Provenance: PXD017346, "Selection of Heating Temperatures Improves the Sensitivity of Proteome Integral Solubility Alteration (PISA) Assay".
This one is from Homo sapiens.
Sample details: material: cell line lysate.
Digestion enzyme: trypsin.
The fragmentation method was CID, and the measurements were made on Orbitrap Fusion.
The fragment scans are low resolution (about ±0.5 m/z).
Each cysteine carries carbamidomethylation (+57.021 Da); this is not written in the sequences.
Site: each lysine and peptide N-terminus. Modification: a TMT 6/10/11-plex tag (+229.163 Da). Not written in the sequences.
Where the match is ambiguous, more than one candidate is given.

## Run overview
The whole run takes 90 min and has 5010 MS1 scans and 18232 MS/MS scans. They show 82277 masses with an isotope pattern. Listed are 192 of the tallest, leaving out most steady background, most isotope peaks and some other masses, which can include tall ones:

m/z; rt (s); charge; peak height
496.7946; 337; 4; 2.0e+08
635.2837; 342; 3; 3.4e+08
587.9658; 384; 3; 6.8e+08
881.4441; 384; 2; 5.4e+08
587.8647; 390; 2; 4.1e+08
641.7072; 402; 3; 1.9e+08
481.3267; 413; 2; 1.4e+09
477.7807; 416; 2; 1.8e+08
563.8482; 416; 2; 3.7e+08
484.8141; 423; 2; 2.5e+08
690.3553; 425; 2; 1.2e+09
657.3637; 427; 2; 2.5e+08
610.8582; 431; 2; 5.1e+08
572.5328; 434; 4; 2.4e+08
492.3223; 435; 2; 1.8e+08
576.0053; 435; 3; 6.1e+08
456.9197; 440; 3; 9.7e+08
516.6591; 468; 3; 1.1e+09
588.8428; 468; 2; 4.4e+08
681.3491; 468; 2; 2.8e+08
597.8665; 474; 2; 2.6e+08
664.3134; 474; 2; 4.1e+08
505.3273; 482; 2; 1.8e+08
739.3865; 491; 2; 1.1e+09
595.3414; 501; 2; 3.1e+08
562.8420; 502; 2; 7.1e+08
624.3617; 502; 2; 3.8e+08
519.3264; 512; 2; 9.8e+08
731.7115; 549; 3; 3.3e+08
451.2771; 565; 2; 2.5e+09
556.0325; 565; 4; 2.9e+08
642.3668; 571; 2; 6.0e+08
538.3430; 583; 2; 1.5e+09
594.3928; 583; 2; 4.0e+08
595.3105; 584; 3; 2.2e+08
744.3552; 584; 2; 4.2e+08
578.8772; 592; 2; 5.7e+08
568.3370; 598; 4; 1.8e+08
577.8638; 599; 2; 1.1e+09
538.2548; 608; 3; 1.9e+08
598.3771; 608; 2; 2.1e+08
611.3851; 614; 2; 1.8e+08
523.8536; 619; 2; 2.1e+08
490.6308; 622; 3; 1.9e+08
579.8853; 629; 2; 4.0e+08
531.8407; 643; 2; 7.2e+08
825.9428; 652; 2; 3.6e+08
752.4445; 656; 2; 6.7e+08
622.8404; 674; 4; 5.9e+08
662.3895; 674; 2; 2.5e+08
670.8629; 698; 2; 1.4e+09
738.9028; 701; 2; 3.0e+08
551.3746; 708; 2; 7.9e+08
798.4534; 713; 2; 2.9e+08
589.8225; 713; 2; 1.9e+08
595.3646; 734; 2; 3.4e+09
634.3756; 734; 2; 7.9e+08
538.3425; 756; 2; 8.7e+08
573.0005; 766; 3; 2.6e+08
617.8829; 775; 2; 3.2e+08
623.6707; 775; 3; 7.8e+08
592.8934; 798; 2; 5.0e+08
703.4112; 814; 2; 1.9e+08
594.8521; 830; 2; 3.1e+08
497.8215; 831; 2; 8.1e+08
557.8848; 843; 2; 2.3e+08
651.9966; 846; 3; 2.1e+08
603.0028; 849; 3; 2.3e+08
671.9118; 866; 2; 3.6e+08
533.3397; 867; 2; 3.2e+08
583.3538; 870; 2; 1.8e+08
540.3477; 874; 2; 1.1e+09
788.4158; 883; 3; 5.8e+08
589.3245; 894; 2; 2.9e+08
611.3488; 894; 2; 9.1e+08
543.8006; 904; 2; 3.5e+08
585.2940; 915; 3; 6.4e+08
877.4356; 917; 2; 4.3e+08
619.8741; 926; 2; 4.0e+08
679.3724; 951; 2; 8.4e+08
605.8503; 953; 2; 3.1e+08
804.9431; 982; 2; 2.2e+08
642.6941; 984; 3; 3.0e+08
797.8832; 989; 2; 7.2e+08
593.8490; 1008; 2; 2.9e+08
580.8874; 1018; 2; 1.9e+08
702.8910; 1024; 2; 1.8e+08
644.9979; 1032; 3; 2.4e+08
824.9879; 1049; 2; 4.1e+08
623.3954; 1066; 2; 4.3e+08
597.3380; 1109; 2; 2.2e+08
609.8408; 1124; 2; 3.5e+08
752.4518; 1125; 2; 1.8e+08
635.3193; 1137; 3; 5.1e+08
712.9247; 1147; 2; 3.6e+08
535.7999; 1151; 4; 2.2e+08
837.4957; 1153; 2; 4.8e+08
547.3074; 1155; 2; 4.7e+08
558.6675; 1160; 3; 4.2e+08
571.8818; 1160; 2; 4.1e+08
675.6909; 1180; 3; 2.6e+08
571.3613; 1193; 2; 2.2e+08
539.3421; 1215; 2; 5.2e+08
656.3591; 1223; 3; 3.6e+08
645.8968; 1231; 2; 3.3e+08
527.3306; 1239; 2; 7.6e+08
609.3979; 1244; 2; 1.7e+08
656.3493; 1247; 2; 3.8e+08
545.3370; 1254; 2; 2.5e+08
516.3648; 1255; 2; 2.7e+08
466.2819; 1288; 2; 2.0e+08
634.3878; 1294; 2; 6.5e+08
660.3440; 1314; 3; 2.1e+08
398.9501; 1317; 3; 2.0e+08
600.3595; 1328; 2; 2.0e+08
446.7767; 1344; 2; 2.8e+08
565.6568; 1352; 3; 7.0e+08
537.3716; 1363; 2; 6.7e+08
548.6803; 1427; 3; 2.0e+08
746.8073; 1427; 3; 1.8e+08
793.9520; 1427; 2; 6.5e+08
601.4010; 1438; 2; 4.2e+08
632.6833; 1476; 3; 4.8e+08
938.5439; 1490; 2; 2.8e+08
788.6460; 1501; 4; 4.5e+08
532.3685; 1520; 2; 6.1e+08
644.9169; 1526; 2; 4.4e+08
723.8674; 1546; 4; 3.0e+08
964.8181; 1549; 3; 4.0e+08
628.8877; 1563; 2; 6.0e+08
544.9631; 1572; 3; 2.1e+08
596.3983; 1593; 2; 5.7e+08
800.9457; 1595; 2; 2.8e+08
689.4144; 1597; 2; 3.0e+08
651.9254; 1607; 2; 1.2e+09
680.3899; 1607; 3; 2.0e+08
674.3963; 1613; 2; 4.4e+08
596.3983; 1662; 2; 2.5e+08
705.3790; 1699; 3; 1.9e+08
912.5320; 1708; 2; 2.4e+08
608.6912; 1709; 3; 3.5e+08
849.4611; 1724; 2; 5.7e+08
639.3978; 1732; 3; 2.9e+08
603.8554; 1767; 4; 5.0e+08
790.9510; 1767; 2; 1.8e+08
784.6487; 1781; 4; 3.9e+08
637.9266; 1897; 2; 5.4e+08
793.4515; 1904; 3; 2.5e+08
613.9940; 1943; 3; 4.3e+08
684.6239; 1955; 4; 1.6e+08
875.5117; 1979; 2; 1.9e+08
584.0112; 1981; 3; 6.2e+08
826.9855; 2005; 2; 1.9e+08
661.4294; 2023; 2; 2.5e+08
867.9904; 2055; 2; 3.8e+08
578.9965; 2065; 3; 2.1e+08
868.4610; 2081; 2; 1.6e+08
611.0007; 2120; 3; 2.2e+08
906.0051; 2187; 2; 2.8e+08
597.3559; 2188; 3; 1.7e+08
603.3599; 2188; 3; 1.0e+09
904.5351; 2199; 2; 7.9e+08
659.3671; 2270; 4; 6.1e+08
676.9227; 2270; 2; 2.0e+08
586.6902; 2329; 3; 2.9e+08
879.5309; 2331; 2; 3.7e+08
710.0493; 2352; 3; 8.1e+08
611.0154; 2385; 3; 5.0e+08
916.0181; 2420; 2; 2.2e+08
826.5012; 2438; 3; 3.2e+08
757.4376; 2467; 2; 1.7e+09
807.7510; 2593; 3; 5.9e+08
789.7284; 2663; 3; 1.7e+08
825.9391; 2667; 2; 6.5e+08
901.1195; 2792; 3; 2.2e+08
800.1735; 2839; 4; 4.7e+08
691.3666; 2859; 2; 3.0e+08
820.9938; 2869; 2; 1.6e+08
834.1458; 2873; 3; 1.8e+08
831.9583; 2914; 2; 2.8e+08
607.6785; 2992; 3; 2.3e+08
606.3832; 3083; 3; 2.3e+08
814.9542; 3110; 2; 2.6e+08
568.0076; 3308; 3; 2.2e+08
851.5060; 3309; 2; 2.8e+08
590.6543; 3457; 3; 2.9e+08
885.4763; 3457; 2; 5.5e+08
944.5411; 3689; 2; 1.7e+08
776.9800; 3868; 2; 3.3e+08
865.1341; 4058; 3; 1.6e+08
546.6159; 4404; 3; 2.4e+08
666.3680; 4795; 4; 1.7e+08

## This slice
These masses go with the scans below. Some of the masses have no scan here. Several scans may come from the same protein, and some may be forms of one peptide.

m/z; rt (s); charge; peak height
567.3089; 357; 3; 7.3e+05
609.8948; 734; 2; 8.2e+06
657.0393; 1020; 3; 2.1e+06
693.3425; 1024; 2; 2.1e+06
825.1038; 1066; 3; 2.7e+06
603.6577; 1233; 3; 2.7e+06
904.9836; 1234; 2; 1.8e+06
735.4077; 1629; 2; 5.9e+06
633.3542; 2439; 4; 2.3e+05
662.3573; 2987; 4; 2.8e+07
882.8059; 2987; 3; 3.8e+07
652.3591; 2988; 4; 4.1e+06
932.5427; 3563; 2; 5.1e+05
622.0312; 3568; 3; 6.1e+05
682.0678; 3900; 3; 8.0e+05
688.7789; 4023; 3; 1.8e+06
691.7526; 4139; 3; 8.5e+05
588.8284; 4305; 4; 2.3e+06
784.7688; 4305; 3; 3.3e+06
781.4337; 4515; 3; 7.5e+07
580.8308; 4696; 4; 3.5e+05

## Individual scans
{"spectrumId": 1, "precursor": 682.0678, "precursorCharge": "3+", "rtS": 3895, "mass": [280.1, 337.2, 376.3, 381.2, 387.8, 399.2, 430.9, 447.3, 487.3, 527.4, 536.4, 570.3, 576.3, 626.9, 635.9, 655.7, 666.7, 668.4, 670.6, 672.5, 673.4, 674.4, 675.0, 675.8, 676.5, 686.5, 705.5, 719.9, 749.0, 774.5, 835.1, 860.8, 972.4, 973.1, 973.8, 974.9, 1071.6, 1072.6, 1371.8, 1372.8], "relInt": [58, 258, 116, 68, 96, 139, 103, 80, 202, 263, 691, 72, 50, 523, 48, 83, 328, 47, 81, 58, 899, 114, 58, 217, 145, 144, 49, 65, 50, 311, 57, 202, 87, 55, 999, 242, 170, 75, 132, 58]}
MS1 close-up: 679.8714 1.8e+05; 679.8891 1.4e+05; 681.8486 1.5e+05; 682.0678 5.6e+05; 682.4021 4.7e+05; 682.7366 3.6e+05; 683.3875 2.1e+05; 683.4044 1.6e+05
Peak identities:
m/z 973.8: b6
m/z 673.4: y4
m/z 536.4: y8++
m/z 626.9: b9-H2O++
m/z 774.5: y5
m/z 527.4: b3
m/z 337.2: y4++
m/z 974.9: b6 M+1
m/z 1071.6: y8
m/z 676.5: prec-H2O+++
m/z 1371.8: b10
m/z 376.3: y1
m/z 430.9: b5++
m/z 387.8: y5++
m/z 447.3: y2
m/z 1072.6: y8 M+1
m/z 570.3: b8-H2O++
m/z 1372.8: b10 M+1
m/z 835.1: b13++
m/z 576.3: y3
m/z 635.9: b9++
Leading candidate: LPSFWIPSLTPEAK (confidence 0.99)

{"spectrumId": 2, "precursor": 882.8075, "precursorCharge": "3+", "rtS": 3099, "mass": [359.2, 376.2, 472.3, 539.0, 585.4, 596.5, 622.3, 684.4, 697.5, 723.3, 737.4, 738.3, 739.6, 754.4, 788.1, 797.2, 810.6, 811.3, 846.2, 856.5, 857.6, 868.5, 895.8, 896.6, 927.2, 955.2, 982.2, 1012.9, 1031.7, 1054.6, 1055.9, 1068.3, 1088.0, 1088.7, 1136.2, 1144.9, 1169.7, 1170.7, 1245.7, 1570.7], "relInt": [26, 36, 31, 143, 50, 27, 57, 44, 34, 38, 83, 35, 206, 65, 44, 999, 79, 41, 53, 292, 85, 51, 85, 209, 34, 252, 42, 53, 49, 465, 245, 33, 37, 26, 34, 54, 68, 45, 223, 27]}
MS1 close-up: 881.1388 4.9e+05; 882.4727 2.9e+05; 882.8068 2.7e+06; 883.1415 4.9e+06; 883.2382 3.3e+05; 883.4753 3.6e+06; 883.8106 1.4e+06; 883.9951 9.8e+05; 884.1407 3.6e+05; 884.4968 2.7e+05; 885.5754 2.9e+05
Peak identities:
m/z 797.2: b13++
m/z 1054.6: y7
m/z 856.5: b6
m/z 739.6: b12++
m/z 857.6: b6 M+1
m/z 895.8: y14++
m/z 1169.7: y8
m/z 622.3: y3
m/z 1144.9: y19++
m/z 585.4: b3
m/z 1031.7: y17++
m/z 1170.7: y8 M+1
m/z 684.4: b4
m/z 788.1: b13-H2O++
m/z 982.2: y16++
m/z 1088.0: y18++
m/z 376.2: y1
m/z 927.2: b15++
m/z 472.3: b2
m/z 359.2: b1
Leading candidate: EILVGDVGQTVDDPYATFVK with a sodium ion in place of a proton (+21.982 Da); the site is not settled (confidence 0.90)

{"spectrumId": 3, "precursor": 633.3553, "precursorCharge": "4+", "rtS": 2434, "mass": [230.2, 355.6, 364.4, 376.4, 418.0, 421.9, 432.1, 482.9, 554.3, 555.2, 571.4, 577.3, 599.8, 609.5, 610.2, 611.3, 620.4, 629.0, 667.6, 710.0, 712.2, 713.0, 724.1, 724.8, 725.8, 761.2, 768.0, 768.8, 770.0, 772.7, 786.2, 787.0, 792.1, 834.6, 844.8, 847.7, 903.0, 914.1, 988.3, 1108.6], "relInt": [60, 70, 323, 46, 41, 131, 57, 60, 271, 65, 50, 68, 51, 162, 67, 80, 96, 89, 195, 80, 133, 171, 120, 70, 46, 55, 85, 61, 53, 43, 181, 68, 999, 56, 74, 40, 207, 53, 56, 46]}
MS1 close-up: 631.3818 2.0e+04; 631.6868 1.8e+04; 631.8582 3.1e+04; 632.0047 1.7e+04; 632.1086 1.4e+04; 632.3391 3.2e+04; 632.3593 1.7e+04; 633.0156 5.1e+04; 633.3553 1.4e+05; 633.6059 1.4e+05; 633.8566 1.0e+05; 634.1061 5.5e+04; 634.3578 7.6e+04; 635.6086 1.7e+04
Peak identities: -
Leading candidate: not identified

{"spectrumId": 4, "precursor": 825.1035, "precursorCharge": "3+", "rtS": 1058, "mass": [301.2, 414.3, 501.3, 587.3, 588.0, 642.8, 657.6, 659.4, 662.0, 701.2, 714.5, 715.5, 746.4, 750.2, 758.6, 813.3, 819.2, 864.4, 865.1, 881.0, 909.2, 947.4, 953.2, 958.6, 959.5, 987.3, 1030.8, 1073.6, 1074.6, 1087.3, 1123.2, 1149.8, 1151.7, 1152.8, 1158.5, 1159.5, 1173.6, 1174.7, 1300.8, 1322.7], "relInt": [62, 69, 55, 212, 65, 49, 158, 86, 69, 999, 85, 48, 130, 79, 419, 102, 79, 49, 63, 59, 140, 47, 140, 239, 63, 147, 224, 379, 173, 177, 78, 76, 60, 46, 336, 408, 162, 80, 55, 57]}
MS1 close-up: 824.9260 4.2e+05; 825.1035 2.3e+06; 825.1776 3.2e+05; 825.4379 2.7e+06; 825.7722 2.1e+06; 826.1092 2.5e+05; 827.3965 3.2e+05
Peak identities: -
Leading candidate: unknown

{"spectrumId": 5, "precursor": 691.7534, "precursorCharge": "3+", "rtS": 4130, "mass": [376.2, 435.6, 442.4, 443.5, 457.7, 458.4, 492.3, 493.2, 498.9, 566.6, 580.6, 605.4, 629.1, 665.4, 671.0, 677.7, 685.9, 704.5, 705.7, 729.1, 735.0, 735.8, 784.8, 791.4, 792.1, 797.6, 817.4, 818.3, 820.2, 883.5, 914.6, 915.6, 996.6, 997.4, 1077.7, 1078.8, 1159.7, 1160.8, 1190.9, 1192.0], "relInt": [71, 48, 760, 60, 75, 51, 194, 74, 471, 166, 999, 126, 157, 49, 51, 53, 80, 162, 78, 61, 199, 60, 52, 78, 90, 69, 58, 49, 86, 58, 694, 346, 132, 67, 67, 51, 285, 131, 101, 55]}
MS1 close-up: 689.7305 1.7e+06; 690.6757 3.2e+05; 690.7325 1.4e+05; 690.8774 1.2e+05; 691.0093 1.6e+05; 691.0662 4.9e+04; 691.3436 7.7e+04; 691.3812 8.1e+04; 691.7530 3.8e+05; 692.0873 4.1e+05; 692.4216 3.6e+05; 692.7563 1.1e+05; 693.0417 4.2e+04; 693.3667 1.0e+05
Peak identities:
m/z 580.6: b8++
m/z 442.4: b6++
m/z 914.6: y8
m/z 498.9: b7++
m/z 915.6: y8 M+1
m/z 1159.7: b8
m/z 735.0: b11++
m/z 492.3: y4
m/z 566.6: b3-H2O
m/z 704.5: y6
m/z 629.1: b9++
m/z 996.6: b7
m/z 1160.8: b8 M+1
m/z 605.4: y5
m/z 1190.9: y10
m/z 820.2: b13++
m/z 791.4: b12++
m/z 705.7: y6 M+1
m/z 493.2: y4 M+1
m/z 997.4: b7 M+1
m/z 1077.7: y9
m/z 883.5: b6
m/z 1192.0: y10 M+1
m/z 1078.8: y9 M+1
Leading candidate: RVVPSDLYPLVLGFLR (confidence 0.99)

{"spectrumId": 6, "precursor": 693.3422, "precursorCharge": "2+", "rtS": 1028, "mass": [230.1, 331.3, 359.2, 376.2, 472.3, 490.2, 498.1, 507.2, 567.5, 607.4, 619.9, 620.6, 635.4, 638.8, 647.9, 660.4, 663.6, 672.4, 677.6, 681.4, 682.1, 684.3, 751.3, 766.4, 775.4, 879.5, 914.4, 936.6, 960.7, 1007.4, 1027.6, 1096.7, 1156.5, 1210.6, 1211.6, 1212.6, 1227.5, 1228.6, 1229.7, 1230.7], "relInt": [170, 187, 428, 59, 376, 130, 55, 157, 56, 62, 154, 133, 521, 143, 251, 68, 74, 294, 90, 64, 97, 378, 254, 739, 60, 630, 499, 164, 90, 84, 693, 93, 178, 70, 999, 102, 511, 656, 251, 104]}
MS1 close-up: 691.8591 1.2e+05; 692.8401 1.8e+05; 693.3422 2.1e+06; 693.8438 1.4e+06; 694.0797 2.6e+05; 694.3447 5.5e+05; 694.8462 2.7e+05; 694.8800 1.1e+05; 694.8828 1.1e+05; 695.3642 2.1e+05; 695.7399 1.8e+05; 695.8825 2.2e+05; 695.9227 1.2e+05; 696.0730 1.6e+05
Peak identities:
m/z 1211.6: b8
m/z 766.4: b4
m/z 1027.6: y8
m/z 879.5: b5
m/z 635.4: b3
m/z 914.4: y7
m/z 359.2: b1
m/z 684.3: prec-H2O++
m/z 472.3: b2
m/z 751.3: y6
m/z 331.3: a1
m/z 936.6: b6
m/z 507.2: y4
m/z 620.6: y5
m/z 490.2: y4-NH3
m/z 1212.6: b8 M+1
m/z 1096.7: b7
m/z 607.4: a3
m/z 376.2: y6++
Leading candidate: ELYMIGCDR (confidence 0.99)

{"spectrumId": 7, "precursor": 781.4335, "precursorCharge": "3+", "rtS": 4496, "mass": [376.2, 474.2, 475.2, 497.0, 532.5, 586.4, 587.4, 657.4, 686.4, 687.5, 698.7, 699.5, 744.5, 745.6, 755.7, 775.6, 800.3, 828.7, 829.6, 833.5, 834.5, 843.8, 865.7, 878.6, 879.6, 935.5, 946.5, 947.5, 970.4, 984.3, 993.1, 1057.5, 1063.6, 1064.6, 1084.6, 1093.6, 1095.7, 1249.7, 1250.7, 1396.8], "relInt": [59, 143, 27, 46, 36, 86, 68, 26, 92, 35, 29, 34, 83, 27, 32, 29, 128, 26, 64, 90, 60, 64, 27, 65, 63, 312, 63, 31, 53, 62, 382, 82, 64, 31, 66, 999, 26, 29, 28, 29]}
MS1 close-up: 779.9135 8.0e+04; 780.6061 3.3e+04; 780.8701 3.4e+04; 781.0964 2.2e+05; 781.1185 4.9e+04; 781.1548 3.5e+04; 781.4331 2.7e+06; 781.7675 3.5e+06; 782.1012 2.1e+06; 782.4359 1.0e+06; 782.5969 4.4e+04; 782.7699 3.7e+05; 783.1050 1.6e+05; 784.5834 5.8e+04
Peak identities:
m/z 1093.6: b7
m/z 935.5: y14++
m/z 474.2: b2
m/z 800.3: b11++
m/z 686.4: b4
m/z 833.5: b5
m/z 586.4: y3
m/z 744.5: y5
m/z 1063.6: y8
m/z 946.5: b6
m/z 376.2: y1
m/z 497.0: y7++
m/z 532.5: y8++
m/z 687.5: b4 M+1
m/z 755.7: y11++
m/z 947.5: b6 M+1
m/z 1064.6: y8 M+1
m/z 1396.8: y10
m/z 1249.7: y9
m/z 1250.7: y9 M+1
m/z 745.6: y5 M+1
m/z 475.2: b2 M+1
m/z 657.4: y4
Leading candidate: EDLVFIFWAPESAPLK + a sodium ion in place of a proton (+21.982 Da) (site open) (confidence 0.90)

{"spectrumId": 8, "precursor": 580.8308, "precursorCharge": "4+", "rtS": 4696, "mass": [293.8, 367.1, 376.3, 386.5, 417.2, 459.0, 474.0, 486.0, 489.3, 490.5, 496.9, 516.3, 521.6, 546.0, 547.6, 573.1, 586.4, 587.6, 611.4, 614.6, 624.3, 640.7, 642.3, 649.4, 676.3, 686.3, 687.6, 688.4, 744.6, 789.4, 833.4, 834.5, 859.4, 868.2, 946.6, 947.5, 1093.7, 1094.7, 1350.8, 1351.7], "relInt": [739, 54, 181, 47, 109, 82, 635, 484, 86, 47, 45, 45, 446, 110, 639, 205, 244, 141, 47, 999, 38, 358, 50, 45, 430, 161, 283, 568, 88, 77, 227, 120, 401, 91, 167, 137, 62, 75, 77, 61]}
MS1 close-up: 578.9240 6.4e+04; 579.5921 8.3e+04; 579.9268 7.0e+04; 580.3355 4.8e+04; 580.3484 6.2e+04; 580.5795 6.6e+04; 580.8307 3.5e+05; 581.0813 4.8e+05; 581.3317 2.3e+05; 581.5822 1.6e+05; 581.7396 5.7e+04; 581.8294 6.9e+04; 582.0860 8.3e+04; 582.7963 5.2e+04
Relative to scan 7, this peptide measures about 21.98 Da lighter. The peaks in common include scan 7's b4, b5, b6, b7, y1 and y3. Shifted by that mass, divided by the ion's charge: scan 7's b11++ to 789.4, y7++ to 486.0, y8++ to 521.6.
Peak identities:
m/z 614.6: y9++
m/z 293.8: y3++
m/z 474.0: b6++ or b2
m/z 486.0: y7++
m/z 521.6: y8++
m/z 676.3: b9++
m/z 640.7: b8++
m/z 687.6: y10++
m/z 586.4: y3
m/z 833.4: b5
m/z 376.3: y1
m/z 946.6: b6
m/z 686.3: b4
m/z 834.5: b5 M+1
m/z 417.2: b5++
m/z 868.2: b13++
m/z 744.6: y5 or y11++
m/z 489.3: y2
m/z 789.4: b11++
m/z 1350.8: b9
m/z 1093.7: b7
m/z 1351.7: b9 M+1
Leading candidate: EDLVFIFWAPESAPLK (confidence 0.99)

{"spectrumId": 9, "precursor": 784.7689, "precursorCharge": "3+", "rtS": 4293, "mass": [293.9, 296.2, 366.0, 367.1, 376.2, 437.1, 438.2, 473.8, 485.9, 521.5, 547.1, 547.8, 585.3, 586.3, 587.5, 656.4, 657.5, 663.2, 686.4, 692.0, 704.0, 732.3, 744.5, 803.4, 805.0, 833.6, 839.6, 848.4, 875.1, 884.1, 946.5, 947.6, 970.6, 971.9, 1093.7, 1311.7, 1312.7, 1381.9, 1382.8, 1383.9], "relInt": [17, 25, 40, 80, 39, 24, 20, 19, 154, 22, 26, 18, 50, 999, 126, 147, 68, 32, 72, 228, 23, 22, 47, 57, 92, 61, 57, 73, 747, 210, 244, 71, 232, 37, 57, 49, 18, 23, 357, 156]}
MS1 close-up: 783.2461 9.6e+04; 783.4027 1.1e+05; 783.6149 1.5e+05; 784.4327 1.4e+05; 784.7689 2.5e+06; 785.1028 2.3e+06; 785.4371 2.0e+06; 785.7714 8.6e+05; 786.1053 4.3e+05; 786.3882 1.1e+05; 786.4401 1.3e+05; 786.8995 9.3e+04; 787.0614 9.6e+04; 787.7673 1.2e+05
Relative to scan 8, this peptide measures about 31.99 Da heavier. Recurring here: that scan's b4, b5, b6, b7, y1, y3, y7++ and y8++. Shifted by that mass, divided by the ion's charge: that scan's b8++ to 656.4, b9 to 1382.8, b9++ to 692.0, b11++ to 805.0, y10++ to 704.0.
Peak identities:
m/z 586.3: y3
m/z 875.1: b13-H2O++
m/z 1382.8: b9
m/z 946.5: b6
m/z 970.6: y7
m/z 692.0: b9++
m/z 1383.9: b9 M+1
m/z 485.9: y7++
m/z 656.4: b8++
m/z 587.5: y3 M+1
m/z 805.0: b11++
m/z 848.4: b12++
m/z 686.4: b4
m/z 947.6: b6 M+1
m/z 833.6: b5
m/z 839.6: b12-H2O++
m/z 1093.7: b7
m/z 1311.7: b8
m/z 744.5: y5
m/z 376.2: y1
m/z 704.0: y10++
m/z 521.5: y8++
m/z 1312.7: b8 M+1
Leading candidate: EDLVFIFW[Dioxidation]APESAPLK (confidence 0.90)

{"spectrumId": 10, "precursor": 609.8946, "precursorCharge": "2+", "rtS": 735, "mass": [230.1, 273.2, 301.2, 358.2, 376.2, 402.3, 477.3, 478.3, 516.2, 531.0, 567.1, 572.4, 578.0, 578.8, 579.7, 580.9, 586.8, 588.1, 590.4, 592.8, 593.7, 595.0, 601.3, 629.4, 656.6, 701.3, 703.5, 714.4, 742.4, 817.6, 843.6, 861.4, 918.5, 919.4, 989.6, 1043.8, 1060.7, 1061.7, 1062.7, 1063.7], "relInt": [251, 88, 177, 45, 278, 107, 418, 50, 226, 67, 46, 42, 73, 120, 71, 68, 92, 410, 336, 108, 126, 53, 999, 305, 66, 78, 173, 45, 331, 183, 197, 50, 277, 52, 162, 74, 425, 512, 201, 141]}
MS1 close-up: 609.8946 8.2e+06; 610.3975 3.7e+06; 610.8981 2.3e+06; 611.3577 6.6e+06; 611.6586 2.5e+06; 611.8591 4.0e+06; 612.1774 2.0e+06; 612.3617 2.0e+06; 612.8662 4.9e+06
Peak identities:
m/z 477.3: y2
m/z 590.4: y3
m/z 742.4: b5
m/z 629.4: b4
m/z 376.2: y1
m/z 918.5: y6
m/z 516.2: b3
m/z 843.6: b6
m/z 817.6: y5
m/z 301.2: b1
m/z 703.5: y4
m/z 402.3: b2
m/z 273.2: a1
m/z 919.4: y6 M+1
m/z 478.3: y2 M+1
m/z 714.4: a5
m/z 358.2: y1-H2O
m/z 572.4: y3-H2O
Leading candidate: ATNLITK (confidence 0.99)

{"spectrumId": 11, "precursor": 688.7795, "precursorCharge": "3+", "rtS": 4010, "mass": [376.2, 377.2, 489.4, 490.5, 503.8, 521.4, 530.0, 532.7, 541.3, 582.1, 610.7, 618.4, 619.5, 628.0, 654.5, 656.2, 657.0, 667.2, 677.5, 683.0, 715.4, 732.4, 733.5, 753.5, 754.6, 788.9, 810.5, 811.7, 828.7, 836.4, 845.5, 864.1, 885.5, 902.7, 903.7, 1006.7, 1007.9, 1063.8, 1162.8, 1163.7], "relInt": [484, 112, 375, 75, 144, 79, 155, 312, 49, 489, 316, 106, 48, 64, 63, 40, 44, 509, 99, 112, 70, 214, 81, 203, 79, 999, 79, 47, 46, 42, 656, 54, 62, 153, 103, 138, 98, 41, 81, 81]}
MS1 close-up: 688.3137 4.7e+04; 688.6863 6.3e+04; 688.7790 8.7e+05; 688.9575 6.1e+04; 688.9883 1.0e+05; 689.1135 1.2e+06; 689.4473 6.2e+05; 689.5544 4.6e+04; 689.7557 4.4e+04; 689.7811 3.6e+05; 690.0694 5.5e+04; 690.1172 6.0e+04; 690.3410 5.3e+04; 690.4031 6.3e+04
Peak identities:
m/z 788.9: b14++
m/z 845.5: y5
m/z 667.2: b12++
m/z 582.1: b10++
m/z 376.2: y1
m/z 489.4: y2
m/z 610.7: b11++
m/z 532.7: b9++
m/z 732.4: y4
m/z 753.5: b5
m/z 530.0: y8++
m/z 902.7: y6
m/z 503.8: b8++
m/z 1006.7: b8
m/z 377.2: y1 M+1
m/z 683.0: prec-H2O+++
m/z 618.4: y3
m/z 903.7: y6 M+1
m/z 1007.9: b8 M+1
m/z 1162.8: b10
m/z 733.5: y4 M+1
m/z 810.5: b6
m/z 754.6: b5 M+1
m/z 490.5: y2 M+1
m/z 628.0: y10++
m/z 654.5: b4
m/z 885.5: y6-NH3
m/z 541.3: b3
m/z 619.5: y3 M+1
m/z 811.7: b6 M+1
m/z 1063.8: b9
m/z 656.2: y11++
Leading candidate: LVVLVGPVGVGLNELK (confidence 0.99)

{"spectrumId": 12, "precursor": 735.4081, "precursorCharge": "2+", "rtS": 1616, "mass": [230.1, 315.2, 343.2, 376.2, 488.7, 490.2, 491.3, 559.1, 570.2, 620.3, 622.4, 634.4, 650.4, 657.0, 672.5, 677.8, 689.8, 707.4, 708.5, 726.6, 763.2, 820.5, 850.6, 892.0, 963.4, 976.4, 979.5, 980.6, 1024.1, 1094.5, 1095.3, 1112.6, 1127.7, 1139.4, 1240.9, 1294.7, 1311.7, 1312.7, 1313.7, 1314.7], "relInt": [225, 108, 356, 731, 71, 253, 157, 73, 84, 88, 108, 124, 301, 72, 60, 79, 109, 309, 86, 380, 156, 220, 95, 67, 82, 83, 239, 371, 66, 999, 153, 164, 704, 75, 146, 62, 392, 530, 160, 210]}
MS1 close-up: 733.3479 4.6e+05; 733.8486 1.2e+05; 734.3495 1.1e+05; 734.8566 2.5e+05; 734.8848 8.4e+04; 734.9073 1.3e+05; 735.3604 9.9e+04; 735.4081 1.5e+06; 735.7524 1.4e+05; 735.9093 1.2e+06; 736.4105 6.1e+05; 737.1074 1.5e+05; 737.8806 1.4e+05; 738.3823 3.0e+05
Peak identities:
m/z 1094.5: b7
m/z 376.2: y1
m/z 1127.7: y7
m/z 726.6: prec-H2O++
m/z 980.6: y6
m/z 343.2: b1
m/z 707.4: y4
m/z 650.4: b3
m/z 490.2: b2
m/z 979.5: b6
m/z 820.5: y5
m/z 491.3: y2
m/z 1095.3: b7 M+1
m/z 622.4: a3
m/z 315.2: a1
m/z 850.6: b5
m/z 620.3: y3
m/z 708.5: y4 M+1
m/z 963.4: y6-NH3
Leading candidate: LFCLSEDK (confidence 0.99)

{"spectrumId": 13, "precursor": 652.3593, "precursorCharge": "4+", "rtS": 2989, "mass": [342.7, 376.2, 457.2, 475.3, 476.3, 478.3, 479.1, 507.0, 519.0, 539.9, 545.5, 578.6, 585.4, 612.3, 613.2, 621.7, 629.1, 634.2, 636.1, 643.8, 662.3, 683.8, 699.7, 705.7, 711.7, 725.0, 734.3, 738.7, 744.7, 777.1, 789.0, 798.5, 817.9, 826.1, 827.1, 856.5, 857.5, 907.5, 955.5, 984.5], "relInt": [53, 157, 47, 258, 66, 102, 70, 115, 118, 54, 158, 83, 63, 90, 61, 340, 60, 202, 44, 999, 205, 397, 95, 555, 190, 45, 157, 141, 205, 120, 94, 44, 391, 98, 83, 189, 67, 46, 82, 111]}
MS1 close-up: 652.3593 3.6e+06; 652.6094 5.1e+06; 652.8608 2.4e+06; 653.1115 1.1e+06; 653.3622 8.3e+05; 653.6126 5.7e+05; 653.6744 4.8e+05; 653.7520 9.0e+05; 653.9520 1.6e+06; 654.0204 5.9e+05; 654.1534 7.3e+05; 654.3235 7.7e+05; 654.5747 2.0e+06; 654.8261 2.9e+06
Peak identities:
m/z 475.3: y2
m/z 662.3: b11++
m/z 856.5: b6
m/z 734.3: y11++
m/z 376.2: y1
m/z 777.1: b13++
m/z 789.0: y12-H2O++
m/z 612.3: b10++
m/z 955.5: b7
m/z 857.5: b6 M+1
m/z 476.3: y2 M+1
m/z 585.4: b3
m/z 457.2: y2-H2O
m/z 725.0: y11-H2O++
Leading candidate: EILVGDVGQT[Dehydrated]VDDPYATFVK (confidence 0.15) / EILVGDVGQTVDDPYAT[Dehydrated]FVK (confidence 0.15) / anything else (confidence 0.70)

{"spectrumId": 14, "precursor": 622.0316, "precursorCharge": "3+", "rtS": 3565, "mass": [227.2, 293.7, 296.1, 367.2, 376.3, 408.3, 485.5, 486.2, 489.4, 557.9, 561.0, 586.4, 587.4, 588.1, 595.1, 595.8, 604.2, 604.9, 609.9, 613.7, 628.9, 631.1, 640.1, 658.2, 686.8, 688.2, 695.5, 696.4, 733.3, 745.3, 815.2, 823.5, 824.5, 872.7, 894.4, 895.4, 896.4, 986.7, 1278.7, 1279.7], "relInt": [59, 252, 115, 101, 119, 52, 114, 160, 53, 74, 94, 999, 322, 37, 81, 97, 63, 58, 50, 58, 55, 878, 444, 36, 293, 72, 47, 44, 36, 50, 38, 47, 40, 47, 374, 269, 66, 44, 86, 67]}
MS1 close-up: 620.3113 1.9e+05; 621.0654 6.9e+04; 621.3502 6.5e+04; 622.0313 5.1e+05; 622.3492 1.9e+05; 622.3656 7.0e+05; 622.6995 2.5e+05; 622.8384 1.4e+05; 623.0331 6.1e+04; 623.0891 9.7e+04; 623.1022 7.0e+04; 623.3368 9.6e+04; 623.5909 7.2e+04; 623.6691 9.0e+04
Against scan 8, the neutral mass is about 456.22 Da lighter. The peaks in common include scan 8's y1, y2, y3, y3++ and y7++. Shifted by that mass, divided by the ion's charge: that scan's b9 to 894.4 (b5 here), b11++ to 561.0 (b7++ here), b13++ to 640.1 (b9++ here).
Peak identities:
m/z 586.4: y3
m/z 631.1: b9-H2O++
m/z 640.1: b9++
m/z 894.4: b5
m/z 587.4: y3 M+1
m/z 895.4: b5 M+1
m/z 293.7: y3++
m/z 486.2: y7++
m/z 376.3: y1
m/z 595.8: b8-H2O++ or b8-NH3++
m/z 561.0: b7++
m/z 1278.7: b9
m/z 1279.7: b9 M+1
m/z 604.2: b8++
m/z 489.4: y2
m/z 823.5: b4
Leading candidate: FIFWAPESAPLK (confidence 0.99)

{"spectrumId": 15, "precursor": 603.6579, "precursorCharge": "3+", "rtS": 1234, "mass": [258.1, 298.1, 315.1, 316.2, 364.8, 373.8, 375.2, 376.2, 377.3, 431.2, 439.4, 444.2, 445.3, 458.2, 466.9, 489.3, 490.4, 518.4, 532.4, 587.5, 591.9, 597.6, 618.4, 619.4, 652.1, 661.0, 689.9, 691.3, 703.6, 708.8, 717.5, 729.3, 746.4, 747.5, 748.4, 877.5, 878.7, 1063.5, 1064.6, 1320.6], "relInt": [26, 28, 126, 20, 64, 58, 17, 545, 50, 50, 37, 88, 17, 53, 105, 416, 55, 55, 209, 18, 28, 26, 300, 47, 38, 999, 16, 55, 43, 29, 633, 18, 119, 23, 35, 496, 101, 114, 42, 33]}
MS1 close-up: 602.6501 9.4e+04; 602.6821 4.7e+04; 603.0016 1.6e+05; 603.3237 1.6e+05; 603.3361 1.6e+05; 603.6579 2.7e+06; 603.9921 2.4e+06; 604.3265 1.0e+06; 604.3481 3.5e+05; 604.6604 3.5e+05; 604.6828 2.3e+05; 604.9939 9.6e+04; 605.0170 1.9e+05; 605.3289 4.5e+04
Peak identities:
m/z 661.0: b9++
m/z 717.5: b10++
m/z 376.2: y1
m/z 877.5: b6
m/z 489.3: y2
m/z 618.4: y3
m/z 532.4: b7++
m/z 746.4: y4
m/z 1063.5: b7
m/z 466.9: y5++
m/z 878.7: b6 M+1
m/z 373.8: y4++
m/z 490.4: y2 M+1
m/z 691.3: b4
m/z 377.3: y1 M+1
m/z 431.2: b2
m/z 619.4: y3 M+1
m/z 1064.6: b7 M+1
m/z 439.4: b6++
m/z 748.4: b5
m/z 1320.6: b9
m/z 597.6: prec-H2O+++
m/z 747.5: y4 M+1
Leading candidate: SNPYGEWQEIK (confidence 0.99)

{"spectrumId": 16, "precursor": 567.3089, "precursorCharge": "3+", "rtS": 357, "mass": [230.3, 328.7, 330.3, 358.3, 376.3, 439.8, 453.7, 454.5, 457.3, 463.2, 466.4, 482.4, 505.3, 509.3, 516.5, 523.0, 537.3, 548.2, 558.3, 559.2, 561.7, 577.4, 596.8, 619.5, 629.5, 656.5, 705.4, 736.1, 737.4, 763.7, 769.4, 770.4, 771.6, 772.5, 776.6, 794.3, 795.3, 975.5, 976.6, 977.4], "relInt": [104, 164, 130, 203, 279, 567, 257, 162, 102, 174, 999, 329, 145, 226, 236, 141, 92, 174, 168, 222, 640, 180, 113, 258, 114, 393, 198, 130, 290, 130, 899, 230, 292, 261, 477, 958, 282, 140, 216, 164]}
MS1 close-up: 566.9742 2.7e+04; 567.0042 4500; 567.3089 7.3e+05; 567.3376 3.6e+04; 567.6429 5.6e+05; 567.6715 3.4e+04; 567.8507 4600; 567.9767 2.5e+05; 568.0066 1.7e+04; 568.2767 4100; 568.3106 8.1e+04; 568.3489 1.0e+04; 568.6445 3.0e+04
Peak identities:
m/z 466.4: y6++
m/z 794.3: y5
m/z 769.4: b5
m/z 561.7: prec-H2O+++
m/z 656.5: b4
m/z 482.4: b7++
m/z 737.4: y4
m/z 795.3: y5 M+1
m/z 376.3: y1
m/z 619.5: b9++
m/z 453.7: b6++
m/z 770.4: b5 M+1
m/z 509.3: b3
m/z 358.3: y1-H2O
m/z 577.4: y3
m/z 463.2: y2
m/z 328.7: b4++
m/z 523.0: y7++
m/z 596.8: y8++
m/z 457.3: y6-H2O++
Leading candidate: AAHFLHGCNSK (confidence 0.99)

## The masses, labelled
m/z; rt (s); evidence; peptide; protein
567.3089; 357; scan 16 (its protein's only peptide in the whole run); AAHFLHGCNSK; CDC23 (rests on one peptide)
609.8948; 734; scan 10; ATNLITK; FRAS1 (or a close relative)
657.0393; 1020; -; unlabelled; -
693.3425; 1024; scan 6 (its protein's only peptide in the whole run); ELYMIGCDR; ALKBH8 (rests on one peptide)
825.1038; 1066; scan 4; unlabelled; -
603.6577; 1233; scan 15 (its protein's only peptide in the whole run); SNPYGEWQEIK; WBP4 (rests on one peptide)
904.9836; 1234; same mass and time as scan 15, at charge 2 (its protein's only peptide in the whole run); SNPYGEWQEIK; WBP4 (rests on one peptide)
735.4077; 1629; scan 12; LFCLSEDK; CFL1
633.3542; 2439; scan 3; unlabelled; -
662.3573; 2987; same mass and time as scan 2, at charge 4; EILVGDVGQTVDDPYATFVK with a sodium ion in place of a proton (+21.982 Da); the site is not settled; CFL1
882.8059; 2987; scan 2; EILVGDVGQTVDDPYATFVK and a sodium ion in place of a proton (+21.982 Da), position not fixed by the fragments; CFL1
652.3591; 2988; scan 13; EILVGDVGQT[Dehydrated]VDDPYATFVK (only a guess); CFL1, if the peptide is right
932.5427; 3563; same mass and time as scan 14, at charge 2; FIFWAPESAPLK; CFL1 (or a close relative)
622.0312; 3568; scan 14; FIFWAPESAPLK; CFL1 (or a close relative)
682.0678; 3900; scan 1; LPSFWIPSLTPEAK; NOSIP
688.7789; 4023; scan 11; LVVLVGPVGVGLNELK; MPP7
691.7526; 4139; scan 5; RVVPSDLYPLVLGFLR; NOLC1
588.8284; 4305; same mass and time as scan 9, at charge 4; EDLVFIFW[Dioxidation]APESAPLK; CFL1 (or a close relative)
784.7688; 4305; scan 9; EDLVFIFW[Dioxidation]APESAPLK; CFL1 (or a close relative)
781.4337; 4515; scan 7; EDLVFIFWAPESAPLK and a sodium ion in place of a proton (+21.982 Da), position not fixed by the fragments; CFL1 (or a close relative)
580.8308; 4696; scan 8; EDLVFIFWAPESAPLK; CFL1 (or a close relative)

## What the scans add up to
- Scans 2, 7, 8, 9, 12 and 14: 4 peptides of Cofilin-1 (CFL1, P23528). These scans cover residues 37-44, 54-73 and 97-112 of its 166 residues. 2 of the peptides could also come from a close relative. Scan 13 may belong here too.